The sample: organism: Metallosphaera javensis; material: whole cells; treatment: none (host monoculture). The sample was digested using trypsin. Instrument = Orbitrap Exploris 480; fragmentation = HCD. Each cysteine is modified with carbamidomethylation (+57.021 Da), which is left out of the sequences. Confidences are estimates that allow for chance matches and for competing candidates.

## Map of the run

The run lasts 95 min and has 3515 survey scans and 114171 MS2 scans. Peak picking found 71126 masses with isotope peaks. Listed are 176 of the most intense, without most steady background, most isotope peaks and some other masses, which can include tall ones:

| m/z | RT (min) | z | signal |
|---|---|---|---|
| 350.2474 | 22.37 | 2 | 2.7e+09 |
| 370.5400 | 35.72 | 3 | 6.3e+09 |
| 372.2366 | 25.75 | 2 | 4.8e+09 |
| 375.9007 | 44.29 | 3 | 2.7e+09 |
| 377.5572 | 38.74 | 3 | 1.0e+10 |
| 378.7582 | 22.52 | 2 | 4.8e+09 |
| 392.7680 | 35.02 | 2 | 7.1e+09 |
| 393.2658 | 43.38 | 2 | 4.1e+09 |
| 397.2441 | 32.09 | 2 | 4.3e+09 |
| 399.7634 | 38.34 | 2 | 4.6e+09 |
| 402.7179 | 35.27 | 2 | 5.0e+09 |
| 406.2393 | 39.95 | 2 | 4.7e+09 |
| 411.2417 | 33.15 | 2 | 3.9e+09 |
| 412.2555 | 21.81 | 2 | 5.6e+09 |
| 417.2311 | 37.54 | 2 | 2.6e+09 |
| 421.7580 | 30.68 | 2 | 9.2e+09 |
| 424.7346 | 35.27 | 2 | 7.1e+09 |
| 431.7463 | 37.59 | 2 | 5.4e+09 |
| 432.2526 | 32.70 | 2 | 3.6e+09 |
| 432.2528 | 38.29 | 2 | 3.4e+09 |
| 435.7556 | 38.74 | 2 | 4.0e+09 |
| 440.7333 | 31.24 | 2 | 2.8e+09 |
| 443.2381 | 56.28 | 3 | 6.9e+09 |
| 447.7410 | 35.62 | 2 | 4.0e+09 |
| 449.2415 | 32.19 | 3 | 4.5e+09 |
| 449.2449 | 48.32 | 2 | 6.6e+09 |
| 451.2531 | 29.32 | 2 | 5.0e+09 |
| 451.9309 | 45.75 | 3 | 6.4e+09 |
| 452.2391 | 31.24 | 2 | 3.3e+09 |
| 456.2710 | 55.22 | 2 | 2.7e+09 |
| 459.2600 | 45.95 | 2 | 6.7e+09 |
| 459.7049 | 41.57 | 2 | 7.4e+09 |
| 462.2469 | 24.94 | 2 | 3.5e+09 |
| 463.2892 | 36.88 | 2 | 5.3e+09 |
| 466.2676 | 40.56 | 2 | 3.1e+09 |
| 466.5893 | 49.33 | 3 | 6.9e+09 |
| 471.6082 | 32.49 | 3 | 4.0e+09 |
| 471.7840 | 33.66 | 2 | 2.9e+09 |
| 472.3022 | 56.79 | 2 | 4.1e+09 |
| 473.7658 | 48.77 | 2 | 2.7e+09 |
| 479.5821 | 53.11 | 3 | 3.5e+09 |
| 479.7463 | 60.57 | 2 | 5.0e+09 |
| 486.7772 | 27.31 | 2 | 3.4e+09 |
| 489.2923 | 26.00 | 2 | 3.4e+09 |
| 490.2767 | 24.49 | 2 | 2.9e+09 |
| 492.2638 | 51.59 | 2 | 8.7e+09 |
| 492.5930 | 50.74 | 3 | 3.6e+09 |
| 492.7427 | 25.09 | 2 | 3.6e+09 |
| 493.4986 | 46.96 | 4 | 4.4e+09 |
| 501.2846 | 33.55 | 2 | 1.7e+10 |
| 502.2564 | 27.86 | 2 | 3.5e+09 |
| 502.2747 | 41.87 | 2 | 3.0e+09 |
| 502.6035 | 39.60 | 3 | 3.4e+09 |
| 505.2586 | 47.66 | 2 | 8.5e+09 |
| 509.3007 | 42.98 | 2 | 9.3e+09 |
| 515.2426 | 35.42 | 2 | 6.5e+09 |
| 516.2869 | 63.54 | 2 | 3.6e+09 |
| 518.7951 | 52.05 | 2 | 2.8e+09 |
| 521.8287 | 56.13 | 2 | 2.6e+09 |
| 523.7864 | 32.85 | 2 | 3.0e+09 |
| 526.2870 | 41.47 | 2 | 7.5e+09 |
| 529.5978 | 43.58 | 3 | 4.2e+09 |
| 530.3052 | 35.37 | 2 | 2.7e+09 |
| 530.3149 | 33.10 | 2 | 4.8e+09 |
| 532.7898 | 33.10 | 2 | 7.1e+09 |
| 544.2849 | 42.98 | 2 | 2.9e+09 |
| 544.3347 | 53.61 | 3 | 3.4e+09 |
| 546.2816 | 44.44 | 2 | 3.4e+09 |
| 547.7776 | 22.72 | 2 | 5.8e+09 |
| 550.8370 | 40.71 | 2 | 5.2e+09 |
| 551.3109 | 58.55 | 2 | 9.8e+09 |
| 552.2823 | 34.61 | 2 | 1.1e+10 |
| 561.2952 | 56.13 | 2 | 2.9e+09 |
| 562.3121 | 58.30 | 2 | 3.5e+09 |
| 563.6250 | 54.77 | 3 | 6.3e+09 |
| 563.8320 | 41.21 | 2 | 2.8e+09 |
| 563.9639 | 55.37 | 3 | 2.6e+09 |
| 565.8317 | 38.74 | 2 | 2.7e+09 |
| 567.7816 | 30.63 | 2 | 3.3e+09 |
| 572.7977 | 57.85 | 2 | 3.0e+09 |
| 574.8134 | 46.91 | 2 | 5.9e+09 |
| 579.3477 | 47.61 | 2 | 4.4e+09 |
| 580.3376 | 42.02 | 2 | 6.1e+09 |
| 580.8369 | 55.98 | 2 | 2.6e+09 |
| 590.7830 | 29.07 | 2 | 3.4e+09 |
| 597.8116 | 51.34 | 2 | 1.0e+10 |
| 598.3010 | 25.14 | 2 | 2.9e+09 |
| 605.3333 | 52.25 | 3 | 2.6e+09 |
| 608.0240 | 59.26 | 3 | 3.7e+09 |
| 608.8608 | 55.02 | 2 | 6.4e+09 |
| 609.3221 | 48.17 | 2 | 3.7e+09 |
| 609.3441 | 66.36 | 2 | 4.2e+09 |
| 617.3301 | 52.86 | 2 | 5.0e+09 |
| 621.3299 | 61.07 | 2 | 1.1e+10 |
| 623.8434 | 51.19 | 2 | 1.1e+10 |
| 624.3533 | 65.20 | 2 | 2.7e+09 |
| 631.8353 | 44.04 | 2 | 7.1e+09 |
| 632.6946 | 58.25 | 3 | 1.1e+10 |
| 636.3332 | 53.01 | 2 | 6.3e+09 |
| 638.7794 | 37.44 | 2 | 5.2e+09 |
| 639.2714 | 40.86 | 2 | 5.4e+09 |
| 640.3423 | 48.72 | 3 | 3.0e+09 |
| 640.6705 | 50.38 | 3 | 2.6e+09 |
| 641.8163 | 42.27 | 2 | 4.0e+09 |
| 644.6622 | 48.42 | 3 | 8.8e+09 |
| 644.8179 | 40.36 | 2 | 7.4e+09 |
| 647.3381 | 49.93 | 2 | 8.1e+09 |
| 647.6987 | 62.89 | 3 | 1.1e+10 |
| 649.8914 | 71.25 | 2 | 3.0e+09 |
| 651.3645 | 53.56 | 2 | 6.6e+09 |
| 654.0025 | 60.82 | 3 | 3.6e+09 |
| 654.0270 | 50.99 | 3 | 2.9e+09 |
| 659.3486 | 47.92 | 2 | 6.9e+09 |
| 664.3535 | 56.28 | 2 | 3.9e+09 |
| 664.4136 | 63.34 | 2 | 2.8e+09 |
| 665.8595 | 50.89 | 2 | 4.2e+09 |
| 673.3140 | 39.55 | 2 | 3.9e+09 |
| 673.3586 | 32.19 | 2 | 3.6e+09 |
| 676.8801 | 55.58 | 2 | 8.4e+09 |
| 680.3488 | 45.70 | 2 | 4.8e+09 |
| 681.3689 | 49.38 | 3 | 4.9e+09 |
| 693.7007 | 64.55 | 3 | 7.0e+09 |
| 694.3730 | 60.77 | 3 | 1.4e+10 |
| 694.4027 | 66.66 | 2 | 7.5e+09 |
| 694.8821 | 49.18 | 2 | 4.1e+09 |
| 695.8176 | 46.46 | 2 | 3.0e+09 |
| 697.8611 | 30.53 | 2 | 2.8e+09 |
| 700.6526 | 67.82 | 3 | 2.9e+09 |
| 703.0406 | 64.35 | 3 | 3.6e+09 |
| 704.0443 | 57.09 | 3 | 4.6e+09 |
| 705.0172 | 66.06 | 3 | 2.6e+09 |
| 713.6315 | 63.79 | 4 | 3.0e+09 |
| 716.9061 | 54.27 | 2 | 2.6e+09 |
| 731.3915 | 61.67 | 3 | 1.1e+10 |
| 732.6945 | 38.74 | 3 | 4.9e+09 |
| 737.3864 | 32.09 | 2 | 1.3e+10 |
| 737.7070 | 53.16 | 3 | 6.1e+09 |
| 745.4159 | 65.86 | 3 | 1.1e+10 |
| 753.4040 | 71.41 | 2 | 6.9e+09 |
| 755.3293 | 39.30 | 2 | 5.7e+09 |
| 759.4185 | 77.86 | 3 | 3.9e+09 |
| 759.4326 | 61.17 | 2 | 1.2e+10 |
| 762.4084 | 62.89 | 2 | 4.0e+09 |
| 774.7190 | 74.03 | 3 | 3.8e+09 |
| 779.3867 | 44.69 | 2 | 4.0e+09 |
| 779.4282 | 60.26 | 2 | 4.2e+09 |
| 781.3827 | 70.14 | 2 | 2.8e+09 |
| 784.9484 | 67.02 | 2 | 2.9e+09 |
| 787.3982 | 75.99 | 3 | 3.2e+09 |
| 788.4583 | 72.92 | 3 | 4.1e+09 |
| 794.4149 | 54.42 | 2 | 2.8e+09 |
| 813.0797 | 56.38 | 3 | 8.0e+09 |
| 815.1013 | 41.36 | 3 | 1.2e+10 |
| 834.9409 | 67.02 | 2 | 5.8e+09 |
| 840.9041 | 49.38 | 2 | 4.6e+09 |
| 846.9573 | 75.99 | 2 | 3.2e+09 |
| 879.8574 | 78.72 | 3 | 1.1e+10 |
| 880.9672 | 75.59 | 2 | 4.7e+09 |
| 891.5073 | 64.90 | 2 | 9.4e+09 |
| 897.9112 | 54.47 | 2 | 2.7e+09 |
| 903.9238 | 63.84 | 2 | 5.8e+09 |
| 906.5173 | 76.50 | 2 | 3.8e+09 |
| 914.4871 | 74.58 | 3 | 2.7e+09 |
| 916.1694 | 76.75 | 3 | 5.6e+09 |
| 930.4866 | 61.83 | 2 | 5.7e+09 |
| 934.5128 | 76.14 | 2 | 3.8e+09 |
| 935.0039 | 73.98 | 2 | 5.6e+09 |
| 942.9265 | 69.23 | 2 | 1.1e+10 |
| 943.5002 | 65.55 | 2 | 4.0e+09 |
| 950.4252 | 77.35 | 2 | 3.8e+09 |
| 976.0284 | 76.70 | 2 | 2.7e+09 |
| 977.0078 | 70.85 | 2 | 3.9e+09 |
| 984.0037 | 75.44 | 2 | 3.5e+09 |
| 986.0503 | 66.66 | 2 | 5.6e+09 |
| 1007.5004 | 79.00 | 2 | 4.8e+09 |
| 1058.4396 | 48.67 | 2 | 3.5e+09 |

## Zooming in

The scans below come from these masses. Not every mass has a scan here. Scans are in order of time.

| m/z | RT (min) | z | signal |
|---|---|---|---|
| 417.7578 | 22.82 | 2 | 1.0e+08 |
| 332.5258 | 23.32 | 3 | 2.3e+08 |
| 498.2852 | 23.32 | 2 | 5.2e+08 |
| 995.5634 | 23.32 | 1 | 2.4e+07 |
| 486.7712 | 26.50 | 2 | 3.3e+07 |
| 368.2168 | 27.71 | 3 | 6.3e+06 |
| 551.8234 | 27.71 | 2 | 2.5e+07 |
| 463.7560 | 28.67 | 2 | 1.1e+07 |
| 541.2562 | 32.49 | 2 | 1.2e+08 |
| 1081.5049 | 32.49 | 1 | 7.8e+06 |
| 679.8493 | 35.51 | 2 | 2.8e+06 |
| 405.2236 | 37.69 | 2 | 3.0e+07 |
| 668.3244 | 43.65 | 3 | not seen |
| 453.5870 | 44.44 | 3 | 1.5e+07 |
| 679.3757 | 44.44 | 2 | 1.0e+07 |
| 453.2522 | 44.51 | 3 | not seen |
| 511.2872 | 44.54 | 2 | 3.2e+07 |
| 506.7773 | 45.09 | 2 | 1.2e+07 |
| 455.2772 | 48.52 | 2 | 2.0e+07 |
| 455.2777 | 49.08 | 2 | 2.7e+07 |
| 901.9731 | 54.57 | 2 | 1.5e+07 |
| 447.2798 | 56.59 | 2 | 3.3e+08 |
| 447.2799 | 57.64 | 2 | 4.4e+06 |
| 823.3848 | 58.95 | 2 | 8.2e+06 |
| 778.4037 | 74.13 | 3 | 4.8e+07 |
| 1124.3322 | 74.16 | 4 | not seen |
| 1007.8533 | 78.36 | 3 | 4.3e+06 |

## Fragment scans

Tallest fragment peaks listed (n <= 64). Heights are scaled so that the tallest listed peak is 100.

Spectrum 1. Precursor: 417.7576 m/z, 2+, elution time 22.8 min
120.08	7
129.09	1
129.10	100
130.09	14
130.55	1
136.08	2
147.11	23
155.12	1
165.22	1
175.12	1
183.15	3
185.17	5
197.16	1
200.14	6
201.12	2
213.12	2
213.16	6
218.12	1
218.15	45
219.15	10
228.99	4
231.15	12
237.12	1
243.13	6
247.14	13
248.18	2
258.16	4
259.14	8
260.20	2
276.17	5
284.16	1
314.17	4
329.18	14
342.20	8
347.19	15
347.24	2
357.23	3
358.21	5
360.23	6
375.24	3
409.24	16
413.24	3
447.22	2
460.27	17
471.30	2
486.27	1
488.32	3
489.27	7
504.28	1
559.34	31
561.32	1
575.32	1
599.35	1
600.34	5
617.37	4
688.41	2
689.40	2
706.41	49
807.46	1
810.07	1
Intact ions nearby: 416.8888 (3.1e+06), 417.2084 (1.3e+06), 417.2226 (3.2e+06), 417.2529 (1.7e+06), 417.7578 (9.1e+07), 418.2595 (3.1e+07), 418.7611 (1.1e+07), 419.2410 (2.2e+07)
First choice: KFVIEAK
Chance of being right: 0.99
Labelled peaks:
| m/z | ion |
|---|---|
| 147.11 | y1 |
| 218.15 | y2 |
| 347.19 | y3 |
| 460.27 | y4 |
| 559.34 | y5 |
| 706.41 | y6 |
| 276.17 | b2 |
| 375.24 | b3 |
| 488.32 | b4 |
| 617.37 | b5 |
| 688.41 | b6 |
| 129.10 | y1-H2O |
| 130.09 | y1-NH3 |
| 200.14 | y2-H2O |
| 201.12 | y2-NH3 |
| 329.18 | y3-H2O |
| 258.16 | b2-H2O |
| 259.14 | b2-NH3 |
| 357.23 | b3-H2O |
| 358.21 | b3-NH3 |
| 471.30 | b4-NH3 |
| 599.35 | b5-H2O |
| 600.34 | b5-NH3 |
| 248.18 | a2 |
| 347.24 | a3 |
| 409.24 | p-NH3++ |
| 185.17 | int VI-CO |
| 213.16 | int VI |
| 219.15 | int FV-CO |
| 243.13 | int IE |
| 247.14 | int FV |
| 314.17 | int IEA |
| 342.20 | int VIE |
| 360.23 | int FVI |
| 413.24 | int VIEA |
| 120.08 | imm. F |

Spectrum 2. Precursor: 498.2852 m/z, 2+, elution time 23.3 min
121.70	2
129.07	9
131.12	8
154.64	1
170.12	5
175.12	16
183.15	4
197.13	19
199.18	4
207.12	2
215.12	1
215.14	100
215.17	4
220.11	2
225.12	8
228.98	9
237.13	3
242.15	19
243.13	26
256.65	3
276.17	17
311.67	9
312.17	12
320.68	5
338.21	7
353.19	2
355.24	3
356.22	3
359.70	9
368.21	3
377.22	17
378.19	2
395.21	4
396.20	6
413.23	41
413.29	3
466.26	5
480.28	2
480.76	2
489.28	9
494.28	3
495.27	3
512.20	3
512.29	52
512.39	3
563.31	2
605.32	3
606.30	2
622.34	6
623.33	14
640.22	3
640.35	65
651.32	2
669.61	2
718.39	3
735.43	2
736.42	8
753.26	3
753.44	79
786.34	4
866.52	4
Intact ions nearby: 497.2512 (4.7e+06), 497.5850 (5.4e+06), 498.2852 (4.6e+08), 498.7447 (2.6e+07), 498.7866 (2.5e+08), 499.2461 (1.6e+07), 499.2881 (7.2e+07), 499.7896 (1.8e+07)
First choice: EILQVHTR
Chance of being right: 0.99
Labelled peaks:
| m/z | ion |
|---|---|
| 175.12 | y1 |
| 276.17 | y2 |
| 413.23 | y3 |
| 512.29 | y4 |
| 256.65 | y4++ |
| 640.35 | y5 |
| 320.68 | y5++ |
| 753.44 | y6 |
| 377.22 | y6++ |
| 866.52 | y7 |
| 243.13 | b2 |
| 356.22 | b3 |
| 395.21 | y3-H2O |
| 396.20 | y3-NH3 |
| 494.28 | y4-H2O |
| 495.27 | y4-NH3 |
| 622.34 | y5-H2O |
| 623.33 | y5-NH3 |
| 311.67 | y5-H2O++ |
| 312.17 | y5-NH3++ |
| 735.43 | y6-H2O |
| 736.42 | y6-NH3 |
| 368.21 | y6-H2O++ |
| 225.12 | b2-H2O |
| 338.21 | b3-H2O |
| 466.26 | b4-H2O |
| 215.14 | a2 |
| 489.28 | p-H2O++ |
| 237.13 | int VH |
| 242.15 | int LQ |
| 355.24 | int ILQ |

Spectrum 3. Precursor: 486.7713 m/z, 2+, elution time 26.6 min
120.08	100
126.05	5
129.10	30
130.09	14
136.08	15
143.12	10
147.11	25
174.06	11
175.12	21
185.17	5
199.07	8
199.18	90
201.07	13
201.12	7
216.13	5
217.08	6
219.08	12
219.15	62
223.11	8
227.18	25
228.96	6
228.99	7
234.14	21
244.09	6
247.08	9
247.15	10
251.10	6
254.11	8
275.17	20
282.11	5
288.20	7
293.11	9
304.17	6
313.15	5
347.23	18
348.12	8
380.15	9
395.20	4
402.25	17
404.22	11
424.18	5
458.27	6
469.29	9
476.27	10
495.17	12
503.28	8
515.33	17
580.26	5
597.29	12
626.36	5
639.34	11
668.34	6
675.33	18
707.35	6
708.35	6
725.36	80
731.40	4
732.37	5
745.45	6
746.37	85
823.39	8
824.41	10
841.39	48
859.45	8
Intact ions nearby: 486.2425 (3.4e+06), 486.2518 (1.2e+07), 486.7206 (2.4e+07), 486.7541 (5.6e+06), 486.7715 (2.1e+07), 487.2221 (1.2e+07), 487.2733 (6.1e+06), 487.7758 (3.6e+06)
First choice: LIAGDVEGAK
Chance of being right: 0.98
Labelled peaks:
| m/z | ion |
|---|---|
| 147.11 | y1 |
| 275.17 | y3 |
| 404.22 | y4 |
| 503.28 | y5 |
| 675.33 | y7 |
| 746.37 | y8 |
| 859.45 | y9 |
| 227.18 | b2 |
| 129.10 | y1-H2O |
| 130.09 | y1-NH3 |
| 201.12 | y2-NH3 |
| 199.18 | a2 |
| 244.09 | int AGD |
Looks chimeric with: FVGATTYGR (2+, m/z 486.25): y1 175.12, b2 247.15, b3 304.17, y3 395.20, y6 668.34, y7 725.36

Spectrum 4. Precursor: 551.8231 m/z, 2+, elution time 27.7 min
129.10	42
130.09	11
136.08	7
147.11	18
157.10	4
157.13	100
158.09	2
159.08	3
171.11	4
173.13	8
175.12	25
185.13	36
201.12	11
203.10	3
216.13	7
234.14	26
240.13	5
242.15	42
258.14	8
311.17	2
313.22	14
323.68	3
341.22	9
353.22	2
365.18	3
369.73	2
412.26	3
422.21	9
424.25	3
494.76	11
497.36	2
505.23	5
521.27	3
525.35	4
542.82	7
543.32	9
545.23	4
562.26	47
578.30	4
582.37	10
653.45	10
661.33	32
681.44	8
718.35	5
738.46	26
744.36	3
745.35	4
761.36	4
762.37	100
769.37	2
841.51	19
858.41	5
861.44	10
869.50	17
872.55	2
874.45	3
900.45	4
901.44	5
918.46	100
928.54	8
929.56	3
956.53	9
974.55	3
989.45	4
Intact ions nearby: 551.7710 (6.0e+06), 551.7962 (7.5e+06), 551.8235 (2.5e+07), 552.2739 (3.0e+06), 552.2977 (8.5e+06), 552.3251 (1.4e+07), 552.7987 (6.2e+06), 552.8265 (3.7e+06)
First choice: RVGIVGVGMSK
Chance of being right: 0.99
Labelled peaks:
| m/z | ion |
|---|---|
| 147.11 | y1 |
| 234.14 | y2 |
| 365.18 | y3 |
| 422.21 | y4 |
| 521.27 | y5 |
| 578.30 | y6 |
| 525.35 | b5 |
| 582.37 | b6 |
| 681.44 | b7 |
| 738.46 | b8 |
| 369.73 | b8++ |
| 869.50 | b9 |
| 956.53 | b10 |
| 129.10 | y1-H2O |
| 130.09 | y1-NH3 |
| 216.13 | y2-H2O |
| 497.36 | a5 |
| 653.45 | a7 |
| 841.51 | a9 |
| 928.54 | a10 |
| 542.82 | p-H2O++ |
| 543.32 | p-NH3++ |

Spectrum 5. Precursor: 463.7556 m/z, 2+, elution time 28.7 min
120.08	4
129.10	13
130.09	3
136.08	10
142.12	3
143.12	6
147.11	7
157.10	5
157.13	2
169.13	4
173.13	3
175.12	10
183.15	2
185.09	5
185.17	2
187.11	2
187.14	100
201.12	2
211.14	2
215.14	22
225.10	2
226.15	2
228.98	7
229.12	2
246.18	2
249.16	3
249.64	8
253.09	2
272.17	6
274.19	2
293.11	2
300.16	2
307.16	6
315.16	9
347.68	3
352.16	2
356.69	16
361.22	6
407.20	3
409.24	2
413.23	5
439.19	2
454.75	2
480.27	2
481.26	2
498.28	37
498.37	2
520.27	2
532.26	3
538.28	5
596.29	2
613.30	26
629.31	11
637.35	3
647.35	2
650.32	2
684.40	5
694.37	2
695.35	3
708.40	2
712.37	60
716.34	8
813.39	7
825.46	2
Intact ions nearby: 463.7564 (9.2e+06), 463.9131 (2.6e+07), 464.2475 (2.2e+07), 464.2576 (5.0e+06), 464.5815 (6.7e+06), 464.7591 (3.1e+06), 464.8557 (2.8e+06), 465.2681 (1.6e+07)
First choice: TIVDHSVR
Chance of being right: 0.99
Labelled peaks:
| m/z | ion |
|---|---|
| 175.12 | y1 |
| 274.19 | y2 |
| 361.22 | y3 |
| 498.28 | y4 |
| 249.64 | y4++ |
| 613.30 | y5 |
| 307.16 | y5++ |
| 712.37 | y6 |
| 356.69 | y6++ |
| 825.46 | y7 |
| 413.23 | y7++ |
| 215.14 | b2 |
| 480.27 | y4-H2O |
| 481.26 | y4-NH3 |
| 694.37 | y6-H2O |
| 695.35 | y6-NH3 |
| 347.68 | y6-H2O++ |
| 187.14 | a2 |
| 454.75 | p-H2O++ |
| 225.10 | int HS |
| 253.09 | int DH |
| 352.16 | int VDH |
| 439.19 | int VDHS |

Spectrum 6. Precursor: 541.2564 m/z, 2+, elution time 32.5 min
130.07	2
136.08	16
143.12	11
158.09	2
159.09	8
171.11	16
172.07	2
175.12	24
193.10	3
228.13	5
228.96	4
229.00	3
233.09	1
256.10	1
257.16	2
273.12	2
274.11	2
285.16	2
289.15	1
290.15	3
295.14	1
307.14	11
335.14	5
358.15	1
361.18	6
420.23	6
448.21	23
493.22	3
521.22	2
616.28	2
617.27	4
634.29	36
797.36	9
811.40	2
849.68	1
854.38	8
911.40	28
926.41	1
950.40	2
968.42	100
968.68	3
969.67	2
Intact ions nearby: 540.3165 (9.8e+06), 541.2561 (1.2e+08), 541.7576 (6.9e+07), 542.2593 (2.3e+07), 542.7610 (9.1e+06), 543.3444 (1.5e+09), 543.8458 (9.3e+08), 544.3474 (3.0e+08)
First choice: IGGGYWSADR
Chance of being right: 0.99
Labelled peaks:
| m/z | ion |
|---|---|
| 175.12 | y1 |
| 290.15 | y2 |
| 361.18 | y3 |
| 797.36 | y6 |
| 854.38 | y7 |
| 911.40 | y8 |
| 968.42 | y9 |
| 171.11 | b2 |
| 228.13 | b3 |
| 285.16 | b4 |
| 448.21 | b5 |
| 634.29 | b6 |
| 158.09 | y1-NH3 |
| 273.12 | y2-NH3 |
| 617.27 | y5-NH3 |
| 616.28 | b6-H2O |
| 143.12 | a2 |
| 257.16 | a4 |
| 172.07 | int GGG |
| 274.11 | int SAD |
| 335.14 | int GGGY |
| 136.08 | imm. Y |
| 159.09 | imm. W |

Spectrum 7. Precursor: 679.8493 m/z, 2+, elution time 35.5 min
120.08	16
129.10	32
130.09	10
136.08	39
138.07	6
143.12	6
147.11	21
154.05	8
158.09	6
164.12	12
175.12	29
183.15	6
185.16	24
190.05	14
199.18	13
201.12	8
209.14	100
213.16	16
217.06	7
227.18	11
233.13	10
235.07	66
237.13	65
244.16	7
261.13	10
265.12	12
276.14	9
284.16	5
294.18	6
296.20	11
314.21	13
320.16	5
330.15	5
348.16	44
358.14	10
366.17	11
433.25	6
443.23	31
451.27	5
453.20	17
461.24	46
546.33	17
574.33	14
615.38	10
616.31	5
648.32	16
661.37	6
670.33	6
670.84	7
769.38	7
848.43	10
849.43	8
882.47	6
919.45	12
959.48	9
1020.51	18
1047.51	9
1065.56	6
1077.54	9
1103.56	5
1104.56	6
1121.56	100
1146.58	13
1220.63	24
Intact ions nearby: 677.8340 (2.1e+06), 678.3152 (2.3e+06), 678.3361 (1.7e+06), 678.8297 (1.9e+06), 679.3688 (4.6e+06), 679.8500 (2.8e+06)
First choice: HVTTAYFTYVR as its M+1 isotope
Chance of being right: 0.99
Labelled peaks:
| m/z | ion |
|---|---|
| 175.12 | y1 |
| 848.43 | y6 |
| 1020.51 | y8 |
| 1121.56 | y9 |
| 1220.63 | y10 |
| 237.13 | b2 |
| 158.09 | y1-NH3 |
| 1103.56 | y9-H2O |
| 209.14 | a2 |
| 670.84 | p-NH3++ |
| 120.08 | imm. F |
| 136.08 | imm. Y |
| 1104.56 | y9-H2O 13C |

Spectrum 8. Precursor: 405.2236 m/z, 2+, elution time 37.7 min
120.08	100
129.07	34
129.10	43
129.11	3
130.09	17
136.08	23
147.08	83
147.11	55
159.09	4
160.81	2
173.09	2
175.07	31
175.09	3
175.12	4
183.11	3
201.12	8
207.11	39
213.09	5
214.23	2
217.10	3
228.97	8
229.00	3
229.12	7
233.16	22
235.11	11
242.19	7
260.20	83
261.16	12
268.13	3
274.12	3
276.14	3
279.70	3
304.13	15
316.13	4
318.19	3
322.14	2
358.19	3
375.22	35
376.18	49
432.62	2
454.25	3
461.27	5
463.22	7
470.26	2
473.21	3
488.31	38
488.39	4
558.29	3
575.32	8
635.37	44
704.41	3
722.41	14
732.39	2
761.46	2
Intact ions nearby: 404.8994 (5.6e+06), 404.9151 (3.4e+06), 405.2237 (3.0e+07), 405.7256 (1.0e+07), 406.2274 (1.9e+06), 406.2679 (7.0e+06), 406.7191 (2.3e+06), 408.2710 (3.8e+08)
First choice: SSFIDLK
Chance of being right: 0.99
Labelled peaks:
| m/z | ion |
|---|---|
| 147.11 | y1 |
| 260.20 | y2 |
| 375.22 | y3 |
| 488.31 | y4 |
| 635.37 | y5 |
| 318.19 | y5++ |
| 722.41 | y6 |
| 175.07 | b2 |
| 322.14 | b3 |
| 129.10 | y1-H2O |
| 130.09 | y1-NH3 |
| 242.19 | y2-H2O |
| 358.19 | y3-NH3 |
| 704.41 | y6-H2O |
| 304.13 | b3-H2O |
| 147.08 | a2 |
| 201.12 | int ID-CO |
| 207.11 | int SF-CO |
| 217.10 | int SF-H2O |
| 229.12 | int ID |
| 233.16 | int FI-CO |
| 235.11 | int SF |
| 261.16 | int FI |
| 376.18 | int FID |
| 463.22 | int SFID |
| 120.08 | imm. F |

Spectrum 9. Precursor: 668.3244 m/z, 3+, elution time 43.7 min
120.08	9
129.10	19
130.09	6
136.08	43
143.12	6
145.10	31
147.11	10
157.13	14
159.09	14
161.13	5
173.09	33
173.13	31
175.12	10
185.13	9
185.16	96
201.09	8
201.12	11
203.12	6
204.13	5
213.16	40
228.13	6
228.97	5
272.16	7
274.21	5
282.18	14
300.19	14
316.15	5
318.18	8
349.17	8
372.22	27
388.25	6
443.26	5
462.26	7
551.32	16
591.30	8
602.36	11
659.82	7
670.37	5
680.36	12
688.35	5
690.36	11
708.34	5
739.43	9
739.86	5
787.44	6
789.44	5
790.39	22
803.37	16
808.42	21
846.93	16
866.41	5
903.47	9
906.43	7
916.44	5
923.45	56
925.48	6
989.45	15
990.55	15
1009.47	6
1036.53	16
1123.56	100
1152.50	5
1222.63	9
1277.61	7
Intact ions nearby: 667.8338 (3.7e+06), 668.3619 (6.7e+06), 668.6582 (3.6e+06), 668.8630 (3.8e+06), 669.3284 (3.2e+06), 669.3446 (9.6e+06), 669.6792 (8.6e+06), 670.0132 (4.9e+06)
First choice: TAVMVSHNMNEVVELSDK
Chance of being right: 0.90
Labelled peaks:
| m/z | ion |
|---|---|
| 147.11 | y1 |
| 349.17 | y3 |
| 462.26 | y4 |
| 591.30 | y5 |
| 690.36 | y6 |
| 789.44 | y7 |
| 1277.61 | y11 |
| 866.41 | y15++ |
| 173.09 | b2 |
| 272.16 | b3 |
| 129.10 | y1-H2O |
| 130.09 | y1-NH3 |
| 145.10 | a2 |

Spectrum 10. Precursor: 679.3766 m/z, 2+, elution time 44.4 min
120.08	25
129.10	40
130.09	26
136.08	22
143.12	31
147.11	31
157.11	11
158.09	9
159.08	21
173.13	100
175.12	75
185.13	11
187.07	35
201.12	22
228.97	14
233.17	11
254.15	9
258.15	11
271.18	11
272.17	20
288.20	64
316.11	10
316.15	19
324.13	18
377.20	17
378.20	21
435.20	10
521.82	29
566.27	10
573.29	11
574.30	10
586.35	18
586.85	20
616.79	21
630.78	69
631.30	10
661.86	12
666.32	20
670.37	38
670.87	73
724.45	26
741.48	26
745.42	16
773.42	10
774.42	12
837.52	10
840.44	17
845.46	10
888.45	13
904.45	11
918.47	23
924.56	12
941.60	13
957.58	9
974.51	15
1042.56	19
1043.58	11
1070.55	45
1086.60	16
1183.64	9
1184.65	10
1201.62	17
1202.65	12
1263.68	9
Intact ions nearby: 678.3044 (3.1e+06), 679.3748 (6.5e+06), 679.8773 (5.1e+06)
First choice: RDELVGLASEIR
Chance of being right: 0.99
Labelled peaks:
| m/z | ion |
|---|---|
| 175.12 | y1 |
| 288.20 | y2 |
| 745.42 | y7 |
| 957.58 | y9 |
| 1086.60 | y10 |
| 1201.62 | y11 |
| 1070.55 | b10 |
| 1183.64 | b11 |
| 157.11 | y1-H2O |
| 158.09 | y1-NH3 |
| 271.18 | y2-NH3 |
| 1042.56 | a10 |
| 670.37 | p-H2O++ |
| 670.87 | p-NH3++ |

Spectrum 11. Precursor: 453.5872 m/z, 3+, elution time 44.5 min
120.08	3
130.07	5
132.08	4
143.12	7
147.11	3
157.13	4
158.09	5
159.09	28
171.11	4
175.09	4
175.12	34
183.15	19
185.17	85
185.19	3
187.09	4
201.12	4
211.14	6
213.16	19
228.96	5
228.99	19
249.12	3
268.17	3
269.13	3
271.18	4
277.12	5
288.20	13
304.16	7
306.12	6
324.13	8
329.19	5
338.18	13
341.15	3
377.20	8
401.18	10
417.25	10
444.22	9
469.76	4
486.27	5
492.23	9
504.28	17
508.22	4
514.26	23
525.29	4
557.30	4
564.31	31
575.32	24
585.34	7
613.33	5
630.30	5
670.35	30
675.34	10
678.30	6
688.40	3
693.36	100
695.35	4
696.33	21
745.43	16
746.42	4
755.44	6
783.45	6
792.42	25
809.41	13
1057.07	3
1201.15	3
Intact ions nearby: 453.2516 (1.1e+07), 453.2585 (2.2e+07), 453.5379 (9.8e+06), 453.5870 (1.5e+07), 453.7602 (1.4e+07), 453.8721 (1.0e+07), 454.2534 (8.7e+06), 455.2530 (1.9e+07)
First choice: RDELVGLASEIR as its M+1 isotope
Chance of being right: 0.99
Labelled peaks:
| m/z | ion |
|---|---|
| 175.12 | y1 |
| 288.20 | y2 |
| 417.25 | y3 |
| 504.28 | y4 |
| 575.32 | y5 |
| 688.40 | y6 |
| 745.43 | y7 |
| 401.18 | b3 |
| 514.26 | b4 |
| 613.33 | b5 |
| 670.35 | b6 |
| 783.45 | b7 |
| 158.09 | y1-NH3 |
| 271.18 | y2-NH3 |
| 486.27 | y4-H2O |
| 557.30 | y5-H2O |
| 249.12 | b4-NH3++ |
| 585.34 | a5 |
| 755.44 | a7 |

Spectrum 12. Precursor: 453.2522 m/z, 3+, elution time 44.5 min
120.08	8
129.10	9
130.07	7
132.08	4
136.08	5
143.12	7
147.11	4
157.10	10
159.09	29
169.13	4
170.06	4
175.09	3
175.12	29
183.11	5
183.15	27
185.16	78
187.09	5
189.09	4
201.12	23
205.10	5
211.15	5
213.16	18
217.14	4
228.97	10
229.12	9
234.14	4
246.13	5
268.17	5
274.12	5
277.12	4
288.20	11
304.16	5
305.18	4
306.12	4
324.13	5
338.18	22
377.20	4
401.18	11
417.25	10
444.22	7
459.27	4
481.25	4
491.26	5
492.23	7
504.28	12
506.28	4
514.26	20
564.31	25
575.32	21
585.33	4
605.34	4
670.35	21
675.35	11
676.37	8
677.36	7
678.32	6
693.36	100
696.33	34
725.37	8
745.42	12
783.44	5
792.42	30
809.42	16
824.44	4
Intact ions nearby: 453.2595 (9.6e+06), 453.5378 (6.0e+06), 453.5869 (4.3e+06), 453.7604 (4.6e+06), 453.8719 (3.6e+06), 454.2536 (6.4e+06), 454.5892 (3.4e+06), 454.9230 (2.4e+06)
Same neutral mass as scan 10, in a different charge state and at about the same time. The peaks in common include scan 10's y1, y2 and y7.
First choice: RDELVGLASEIR
Chance of being right: 0.99
Labelled peaks:
| m/z | ion |
|---|---|
| 175.12 | y1 |
| 288.20 | y2 |
| 417.25 | y3 |
| 504.28 | y4 |
| 575.32 | y5 |
| 745.42 | y7 |
| 401.18 | b3 |
| 514.26 | b4 |
| 670.35 | b6 |
| 783.44 | b7 |

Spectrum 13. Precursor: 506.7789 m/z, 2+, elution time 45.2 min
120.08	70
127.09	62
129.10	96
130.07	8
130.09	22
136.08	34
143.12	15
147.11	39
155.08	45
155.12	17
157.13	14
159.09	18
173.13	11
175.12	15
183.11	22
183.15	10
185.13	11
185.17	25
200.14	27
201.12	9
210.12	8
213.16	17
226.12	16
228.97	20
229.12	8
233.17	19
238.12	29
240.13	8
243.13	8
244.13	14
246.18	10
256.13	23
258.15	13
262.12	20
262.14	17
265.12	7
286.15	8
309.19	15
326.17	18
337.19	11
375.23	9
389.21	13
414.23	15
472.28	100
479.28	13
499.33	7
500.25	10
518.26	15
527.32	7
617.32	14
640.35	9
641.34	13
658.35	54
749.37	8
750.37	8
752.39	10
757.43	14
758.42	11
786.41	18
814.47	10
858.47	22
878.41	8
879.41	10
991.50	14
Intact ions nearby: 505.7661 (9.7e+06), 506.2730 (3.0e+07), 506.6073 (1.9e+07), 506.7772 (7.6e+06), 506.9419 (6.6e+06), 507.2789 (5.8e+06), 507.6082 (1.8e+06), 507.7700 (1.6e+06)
First choice: GPTVWPLDK
Chance of being right: 0.99
Labelled peaks:
| m/z | ion |
|---|---|
| 147.11 | y1 |
| 262.14 | y2 |
| 375.23 | y3 |
| 472.28 | y4 |
| 658.35 | y5 |
| 757.43 | y6 |
| 858.47 | y7 |
| 155.08 | b2 |
| 256.13 | b3 |
| 129.10 | y1-H2O |
| 130.09 | y1-NH3 |
| 244.13 | y2-H2O |
| 640.35 | y5-H2O |
| 641.34 | y5-NH3 |
| 238.12 | b3-H2O |
| 337.19 | b4-H2O |
| 127.09 | a2 |
| 326.17 | int PLD |
| 159.09 | imm. W |
Looks chimeric with: IADKVIEMVENQK (3+, m/z 506.27): b2 185.13, y3 389.21, y4 518.26, b5 527.32, y5 617.32

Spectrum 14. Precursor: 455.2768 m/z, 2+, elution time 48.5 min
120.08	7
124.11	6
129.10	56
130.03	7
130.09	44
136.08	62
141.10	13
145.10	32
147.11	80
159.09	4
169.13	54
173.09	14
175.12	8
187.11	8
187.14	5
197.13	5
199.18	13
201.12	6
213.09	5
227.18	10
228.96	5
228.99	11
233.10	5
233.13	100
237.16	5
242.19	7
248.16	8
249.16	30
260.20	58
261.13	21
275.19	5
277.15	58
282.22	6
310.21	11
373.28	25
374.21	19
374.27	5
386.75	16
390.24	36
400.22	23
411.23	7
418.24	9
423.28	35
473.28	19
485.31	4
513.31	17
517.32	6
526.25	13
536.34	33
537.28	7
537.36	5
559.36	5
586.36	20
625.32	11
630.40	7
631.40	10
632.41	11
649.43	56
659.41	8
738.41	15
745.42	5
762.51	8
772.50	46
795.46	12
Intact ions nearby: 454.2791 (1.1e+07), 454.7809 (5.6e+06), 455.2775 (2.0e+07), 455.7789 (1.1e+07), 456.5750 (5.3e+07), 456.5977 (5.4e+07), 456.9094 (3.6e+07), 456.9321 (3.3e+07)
First choice: M[Oxidation]ILYILK
Chance of being right: 0.99
Labelled peaks:
| m/z | ion |
|---|---|
| 147.11 | y1 |
| 260.20 | y2 |
| 373.28 | y3 |
| 536.34 | y4 |
| 649.43 | y5 |
| 762.51 | y6 |
| 261.13 | b2 |
| 374.21 | b3 |
| 537.28 | b4 |
| 129.10 | y1-H2O |
| 130.09 | y1-NH3 |
| 242.19 | y2-H2O |
| 632.41 | y5-NH3 |
| 197.13 | b2-CH4SO |
| 310.21 | b3-CH4SO |
| 473.28 | b4-CH4SO |
| 586.36 | b5-CH4SO |
| 233.13 | a2 |
| 423.28 | p-CH4SO++ |
| 199.18 | int IL-CO |
| 227.18 | int IL |
| 249.16 | int LY-CO |
| 277.15 | int LY |
| 390.24 | int ILY |
| 136.08 | imm. Y |

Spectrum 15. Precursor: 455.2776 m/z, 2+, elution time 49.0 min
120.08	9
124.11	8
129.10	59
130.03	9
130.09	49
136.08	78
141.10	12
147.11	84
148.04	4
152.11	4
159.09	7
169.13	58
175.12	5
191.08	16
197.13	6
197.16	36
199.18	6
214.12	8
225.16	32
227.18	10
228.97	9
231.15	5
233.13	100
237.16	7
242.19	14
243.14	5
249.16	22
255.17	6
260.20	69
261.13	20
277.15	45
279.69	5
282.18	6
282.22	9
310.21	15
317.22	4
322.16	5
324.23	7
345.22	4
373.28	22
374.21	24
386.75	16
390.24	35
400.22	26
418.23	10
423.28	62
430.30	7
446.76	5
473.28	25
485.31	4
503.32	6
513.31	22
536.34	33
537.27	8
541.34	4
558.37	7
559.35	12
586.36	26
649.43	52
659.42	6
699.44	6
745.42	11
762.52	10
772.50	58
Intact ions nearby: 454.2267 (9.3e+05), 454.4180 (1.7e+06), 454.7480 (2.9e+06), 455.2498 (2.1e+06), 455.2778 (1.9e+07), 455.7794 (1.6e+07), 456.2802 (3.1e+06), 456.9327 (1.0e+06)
Same precursor as scan 14. The peaks in common include that scan's b3, b4, y1, y2, y3, y4, y5 and y6.
First choice: M[Oxidation]ILYILK
Chance of being right: 0.99
Labelled peaks:
| m/z | ion |
|---|---|
| 147.11 | y1 |
| 260.20 | y2 |
| 373.28 | y3 |
| 536.34 | y4 |
| 649.43 | y5 |
| 762.52 | y6 |
| 261.13 | b2 |
| 374.21 | b3 |
| 537.27 | b4 |
| 129.10 | y1-H2O |
| 130.09 | y1-NH3 |
| 242.19 | y2-H2O |
| 197.13 | b2-CH4SO |
| 310.21 | b3-CH4SO |
| 473.28 | b4-CH4SO |
| 586.36 | b5-CH4SO |
| 699.44 | b6-CH4SO |
| 745.42 | b6-H2O |
| 233.13 | a2 |
| 423.28 | p-CH4SO++ |
| 446.76 | p-NH3++ |
| 199.18 | int IL-CO |
| 227.18 | int IL |
| 249.16 | int LY-CO |
| 277.15 | int LY |
| 390.24 | int ILY |
| 503.32 | int ILYI |
| 136.08 | imm. Y |

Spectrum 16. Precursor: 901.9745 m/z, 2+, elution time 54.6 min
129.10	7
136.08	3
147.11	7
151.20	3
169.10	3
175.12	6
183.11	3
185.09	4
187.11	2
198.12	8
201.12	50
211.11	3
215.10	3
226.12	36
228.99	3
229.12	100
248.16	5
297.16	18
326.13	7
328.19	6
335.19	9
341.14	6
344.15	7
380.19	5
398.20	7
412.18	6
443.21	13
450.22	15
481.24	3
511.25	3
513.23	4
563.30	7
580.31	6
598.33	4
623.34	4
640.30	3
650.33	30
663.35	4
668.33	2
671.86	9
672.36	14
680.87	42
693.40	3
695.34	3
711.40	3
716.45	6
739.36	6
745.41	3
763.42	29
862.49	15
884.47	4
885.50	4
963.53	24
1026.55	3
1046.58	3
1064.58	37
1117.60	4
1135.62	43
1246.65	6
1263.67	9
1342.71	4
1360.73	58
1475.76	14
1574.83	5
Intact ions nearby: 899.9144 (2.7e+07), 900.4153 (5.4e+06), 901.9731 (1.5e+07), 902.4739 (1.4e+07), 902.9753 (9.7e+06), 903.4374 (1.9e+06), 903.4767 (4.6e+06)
First choice: VEVDPQATTVLSIDSTK
Chance of being right: 0.99
Labelled peaks:
| m/z | ion |
|---|---|
| 147.11 | y1 |
| 248.16 | y2 |
| 335.19 | y3 |
| 450.22 | y4 |
| 563.30 | y5 |
| 650.33 | y6 |
| 763.42 | y7 |
| 862.49 | y8 |
| 963.53 | y9 |
| 1064.58 | y10 |
| 1135.62 | y11 |
| 1263.67 | y12 |
| 1360.73 | y13 |
| 680.87 | y13++ |
| 1475.76 | y14 |
| 1574.83 | y15 |
| 229.12 | b2 |
| 328.19 | b3 |
| 443.21 | b4 |
| 668.33 | b6 |
| 739.36 | b7 |
| 129.10 | y1-H2O |
| 745.41 | y7-H2O |
| 1046.58 | y10-H2O |
| 1117.60 | y11-H2O |
| 1246.65 | y12-NH3 |
| 623.34 | y12-H2O++ |
| 1342.71 | y13-H2O |
| 671.86 | y13-H2O++ |
| 672.36 | y13-NH3++ |
| 211.11 | b2-H2O |
| 201.12 | a2 |
| 187.11 | int VD-CO |
| 198.12 | int PQ-CO |
| 215.10 | int VD |
| 226.12 | int PQ |
| 297.16 | int PQA |
| 326.13 | int EVD-H2O |
| 341.14 | int DPQ |
| 344.15 | int EVD |
| 398.20 | int PQAT |

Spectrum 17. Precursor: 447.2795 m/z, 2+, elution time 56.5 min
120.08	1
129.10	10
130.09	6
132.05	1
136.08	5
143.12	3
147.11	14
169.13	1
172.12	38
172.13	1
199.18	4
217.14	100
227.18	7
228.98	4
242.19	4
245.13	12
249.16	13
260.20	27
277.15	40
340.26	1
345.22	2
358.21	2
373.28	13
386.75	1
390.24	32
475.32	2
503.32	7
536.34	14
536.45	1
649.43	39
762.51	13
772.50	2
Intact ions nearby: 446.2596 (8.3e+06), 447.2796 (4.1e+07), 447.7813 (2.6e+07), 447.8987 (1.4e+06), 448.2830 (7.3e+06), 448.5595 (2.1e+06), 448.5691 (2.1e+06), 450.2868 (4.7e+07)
Compared with scan 14, this peptide measures about 15.99 Da lighter. The peaks in common include that scan's y1, y2, y3, y4, y5 and y6. Moved by the same mass: that scan's b2 to 245.13, b3 to 358.21.
First choice: MILYILK
Chance of being right: 0.99
Labelled peaks:
| m/z | ion |
|---|---|
| 147.11 | y1 |
| 260.20 | y2 |
| 373.28 | y3 |
| 536.34 | y4 |
| 649.43 | y5 |
| 762.51 | y6 |
| 245.13 | b2 |
| 358.21 | b3 |
| 129.10 | y1-H2O |
| 130.09 | y1-NH3 |
| 242.19 | y2-H2O |
| 217.14 | a2 |
| 199.18 | int IL-CO |
| 227.18 | int IL |
| 249.16 | int LY-CO |
| 277.15 | int LY |
| 390.24 | int ILY |
| 503.32 | int ILYI |
| 136.08 | imm. Y |

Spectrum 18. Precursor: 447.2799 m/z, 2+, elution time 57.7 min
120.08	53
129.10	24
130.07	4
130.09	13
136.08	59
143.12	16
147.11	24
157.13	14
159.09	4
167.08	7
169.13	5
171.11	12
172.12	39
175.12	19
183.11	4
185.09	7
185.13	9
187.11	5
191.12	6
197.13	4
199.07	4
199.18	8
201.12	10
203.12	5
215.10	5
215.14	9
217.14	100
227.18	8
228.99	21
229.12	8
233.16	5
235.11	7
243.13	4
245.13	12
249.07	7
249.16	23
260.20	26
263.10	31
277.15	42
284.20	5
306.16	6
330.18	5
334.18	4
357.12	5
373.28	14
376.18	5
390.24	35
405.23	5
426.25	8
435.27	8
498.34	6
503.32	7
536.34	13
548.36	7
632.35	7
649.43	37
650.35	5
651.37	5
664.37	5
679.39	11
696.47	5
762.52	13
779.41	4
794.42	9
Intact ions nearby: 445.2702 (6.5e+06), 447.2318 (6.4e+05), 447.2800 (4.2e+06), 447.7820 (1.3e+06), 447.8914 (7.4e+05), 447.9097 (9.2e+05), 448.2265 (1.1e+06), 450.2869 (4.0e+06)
The same precursor as scan 17. Recurring here: scan 17's b2, y1, y2, y3, y4, y5 and y6.
First choice: MILYILK
Chance of being right: 0.99
Labelled peaks:
| m/z | ion |
|---|---|
| 147.11 | y1 |
| 260.20 | y2 |
| 373.28 | y3 |
| 536.34 | y4 |
| 649.43 | y5 |
| 762.52 | y6 |
| 245.13 | b2 |
| 129.10 | y1-H2O |
| 130.09 | y1-NH3 |
| 217.14 | a2 |
| 390.24 | int ILY |
| 503.32 | int ILYI |
| 136.08 | imm. Y |

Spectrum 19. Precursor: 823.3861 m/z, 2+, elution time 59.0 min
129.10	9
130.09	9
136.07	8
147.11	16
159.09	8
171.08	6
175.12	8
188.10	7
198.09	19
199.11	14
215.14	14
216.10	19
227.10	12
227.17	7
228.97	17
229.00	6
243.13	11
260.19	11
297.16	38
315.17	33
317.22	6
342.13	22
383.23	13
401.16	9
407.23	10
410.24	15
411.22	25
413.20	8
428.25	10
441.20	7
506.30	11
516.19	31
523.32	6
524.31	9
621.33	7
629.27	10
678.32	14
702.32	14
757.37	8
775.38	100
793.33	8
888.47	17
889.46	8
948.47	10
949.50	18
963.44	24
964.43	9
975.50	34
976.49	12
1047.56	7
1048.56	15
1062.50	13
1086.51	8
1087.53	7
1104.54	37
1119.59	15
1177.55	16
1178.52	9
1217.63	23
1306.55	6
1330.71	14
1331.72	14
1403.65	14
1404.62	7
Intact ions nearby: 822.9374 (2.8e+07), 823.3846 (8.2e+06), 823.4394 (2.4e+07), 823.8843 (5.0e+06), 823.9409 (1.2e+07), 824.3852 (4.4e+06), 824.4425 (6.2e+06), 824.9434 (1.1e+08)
First choice: LEPEDVGLDWDETK
Chance of being right: 0.90
Next best: LEPEDVGLEWDDTK (confidence 0.10)
Different peptides fit this precursor.
Labelled peaks (first sequence):
| m/z | ion |
|---|---|
| 147.11 | y1 |
| 678.32 | y5 |
| 793.33 | y6 |
| 963.44 | y8 |
| 1062.50 | y9 |
| 1177.55 | y10 |
| 1403.65 | y12 |
| 702.32 | y12++ |
| 243.13 | b2 |
| 129.10 | y1-H2O |
| 130.09 | y1-NH3 |
| 215.14 | a2 |
| 159.09 | imm. W |

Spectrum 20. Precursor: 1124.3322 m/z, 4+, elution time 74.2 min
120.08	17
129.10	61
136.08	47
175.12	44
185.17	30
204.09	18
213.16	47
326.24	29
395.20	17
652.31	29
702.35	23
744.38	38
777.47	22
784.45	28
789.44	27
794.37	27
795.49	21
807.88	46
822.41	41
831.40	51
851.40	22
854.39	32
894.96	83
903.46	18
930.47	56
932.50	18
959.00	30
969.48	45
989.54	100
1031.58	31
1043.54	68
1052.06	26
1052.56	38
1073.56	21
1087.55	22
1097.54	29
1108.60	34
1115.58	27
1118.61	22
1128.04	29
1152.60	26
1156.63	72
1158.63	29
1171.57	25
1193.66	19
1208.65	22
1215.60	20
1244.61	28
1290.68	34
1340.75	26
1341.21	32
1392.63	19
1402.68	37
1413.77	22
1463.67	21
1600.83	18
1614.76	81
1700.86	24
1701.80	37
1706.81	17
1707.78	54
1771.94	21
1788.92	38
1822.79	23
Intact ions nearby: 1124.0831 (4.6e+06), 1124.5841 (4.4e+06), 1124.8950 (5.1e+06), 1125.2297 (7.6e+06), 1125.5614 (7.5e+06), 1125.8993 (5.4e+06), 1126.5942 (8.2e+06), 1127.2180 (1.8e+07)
First choice: TSN[Deamidated]LEWKEIQGEGEILTFTVISVKPPSFAHYPDYVVGIAR as its M+2 isotope
Chance of being right: 0.40
Next best: TSNLEWKEIQ[Deamidated]GEGEILTFTVISVKPPSFAHYPDYVVGIAR as its M+2 isotope (confidence 0.15)
Labelled peaks (first sequence):
| m/z | ion |
|---|---|
| 175.12 | y1 |
| 777.47 | y7 |
| 989.54 | y9 |
| 1152.60 | y10 |
| 1788.92 | y16 |
| 894.96 | y16++ |
| 959.00 | y17++ |
| 1052.06 | y19++ |
| 1108.60 | y20++ |
| 1208.65 | y22++ |
| 1043.54 | y19-NH3++ |
| 120.08 | imm. F |
| 136.08 | imm. Y |
| 1052.56 | y19++ 13C |

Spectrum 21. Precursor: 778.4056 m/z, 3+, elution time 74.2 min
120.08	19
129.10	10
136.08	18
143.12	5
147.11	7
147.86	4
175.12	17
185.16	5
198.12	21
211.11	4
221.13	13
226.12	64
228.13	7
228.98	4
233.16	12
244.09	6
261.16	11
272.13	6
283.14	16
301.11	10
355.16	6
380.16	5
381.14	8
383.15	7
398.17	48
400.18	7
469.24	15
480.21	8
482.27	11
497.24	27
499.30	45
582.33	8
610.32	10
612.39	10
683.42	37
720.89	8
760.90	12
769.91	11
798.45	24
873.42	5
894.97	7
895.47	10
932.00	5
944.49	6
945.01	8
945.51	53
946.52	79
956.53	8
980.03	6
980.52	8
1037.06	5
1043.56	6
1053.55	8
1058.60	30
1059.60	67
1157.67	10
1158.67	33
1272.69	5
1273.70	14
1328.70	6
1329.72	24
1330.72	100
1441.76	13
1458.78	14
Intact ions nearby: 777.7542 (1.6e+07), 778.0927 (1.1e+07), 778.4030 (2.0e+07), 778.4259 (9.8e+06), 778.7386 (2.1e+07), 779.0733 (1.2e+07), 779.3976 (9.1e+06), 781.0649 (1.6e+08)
First choice: no confident match

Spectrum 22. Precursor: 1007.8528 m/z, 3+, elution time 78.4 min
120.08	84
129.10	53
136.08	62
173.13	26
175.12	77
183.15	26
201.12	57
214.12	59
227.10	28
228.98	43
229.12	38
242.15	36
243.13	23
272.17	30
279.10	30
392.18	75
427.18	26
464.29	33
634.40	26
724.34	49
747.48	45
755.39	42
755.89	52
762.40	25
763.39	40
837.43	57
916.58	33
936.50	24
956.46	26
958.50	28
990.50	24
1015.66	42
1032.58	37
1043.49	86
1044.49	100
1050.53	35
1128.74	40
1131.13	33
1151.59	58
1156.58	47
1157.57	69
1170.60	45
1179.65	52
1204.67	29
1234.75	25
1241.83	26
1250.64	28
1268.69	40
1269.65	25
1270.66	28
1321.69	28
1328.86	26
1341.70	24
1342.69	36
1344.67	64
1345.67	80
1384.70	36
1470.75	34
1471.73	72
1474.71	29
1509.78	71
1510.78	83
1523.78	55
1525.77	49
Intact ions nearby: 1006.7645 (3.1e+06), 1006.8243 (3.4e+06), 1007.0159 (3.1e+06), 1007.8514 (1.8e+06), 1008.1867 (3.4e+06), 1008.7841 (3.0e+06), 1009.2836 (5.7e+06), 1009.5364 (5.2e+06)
First choice: KVLVVDDVSDTGETLEAVTNVISMFSPR
Chance of being right: 0.90
Labelled peaks:
| m/z | ion |
|---|---|
| 175.12 | y1 |
| 272.17 | y2 |
| 724.34 | y6 |
| 837.43 | y7 |
| 936.50 | y8 |
| 1050.53 | y9 |
| 1151.59 | y10 |
| 1250.64 | y11 |
| 1321.69 | y12 |
| 120.08 | imm. F |

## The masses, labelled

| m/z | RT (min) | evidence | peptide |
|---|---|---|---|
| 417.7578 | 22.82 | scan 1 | KFVIEAK |
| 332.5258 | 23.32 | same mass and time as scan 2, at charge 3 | EILQVHTR |
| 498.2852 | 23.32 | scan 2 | EILQVHTR |
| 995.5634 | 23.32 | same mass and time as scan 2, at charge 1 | EILQVHTR |
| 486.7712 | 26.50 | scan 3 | LIAGDVEGAK |
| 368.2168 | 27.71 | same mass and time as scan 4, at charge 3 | RVGIVGVGMSK |
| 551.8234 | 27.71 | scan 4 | RVGIVGVGMSK |
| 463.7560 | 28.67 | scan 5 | TIVDHSVR |
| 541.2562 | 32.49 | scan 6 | IGGGYWSADR |
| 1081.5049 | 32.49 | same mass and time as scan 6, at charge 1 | IGGGYWSADR |
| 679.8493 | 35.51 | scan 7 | HVTTAYFTYVR as its M+1 isotope |
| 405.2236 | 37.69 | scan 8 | SSFIDLK |
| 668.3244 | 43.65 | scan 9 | TAVMVSHNMNEVVELSDK |
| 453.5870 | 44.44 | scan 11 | RDELVGLASEIR as its M+1 isotope |
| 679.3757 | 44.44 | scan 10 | RDELVGLASEIR |
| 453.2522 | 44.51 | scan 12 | RDELVGLASEIR |
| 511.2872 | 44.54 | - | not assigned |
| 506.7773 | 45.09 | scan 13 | GPTVWPLDK |
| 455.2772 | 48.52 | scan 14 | M[Oxidation]ILYILK |
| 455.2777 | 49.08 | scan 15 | M[Oxidation]ILYILK |
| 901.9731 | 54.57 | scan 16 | VEVDPQATTVLSIDSTK |
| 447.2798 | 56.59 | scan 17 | MILYILK |
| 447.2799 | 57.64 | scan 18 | MILYILK |
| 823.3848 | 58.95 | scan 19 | LEPEDVGLDWDETK |
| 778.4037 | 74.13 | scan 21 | not assigned |
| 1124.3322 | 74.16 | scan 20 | TSN[Deamidated]LEWKEIQGEGEILTFTVISVKPPSFAHYPDYVVGIAR as its M+2 isotope (only a guess) |
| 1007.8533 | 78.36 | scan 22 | KVLVVDDVSDTGETLEAVTNVISMFSPR |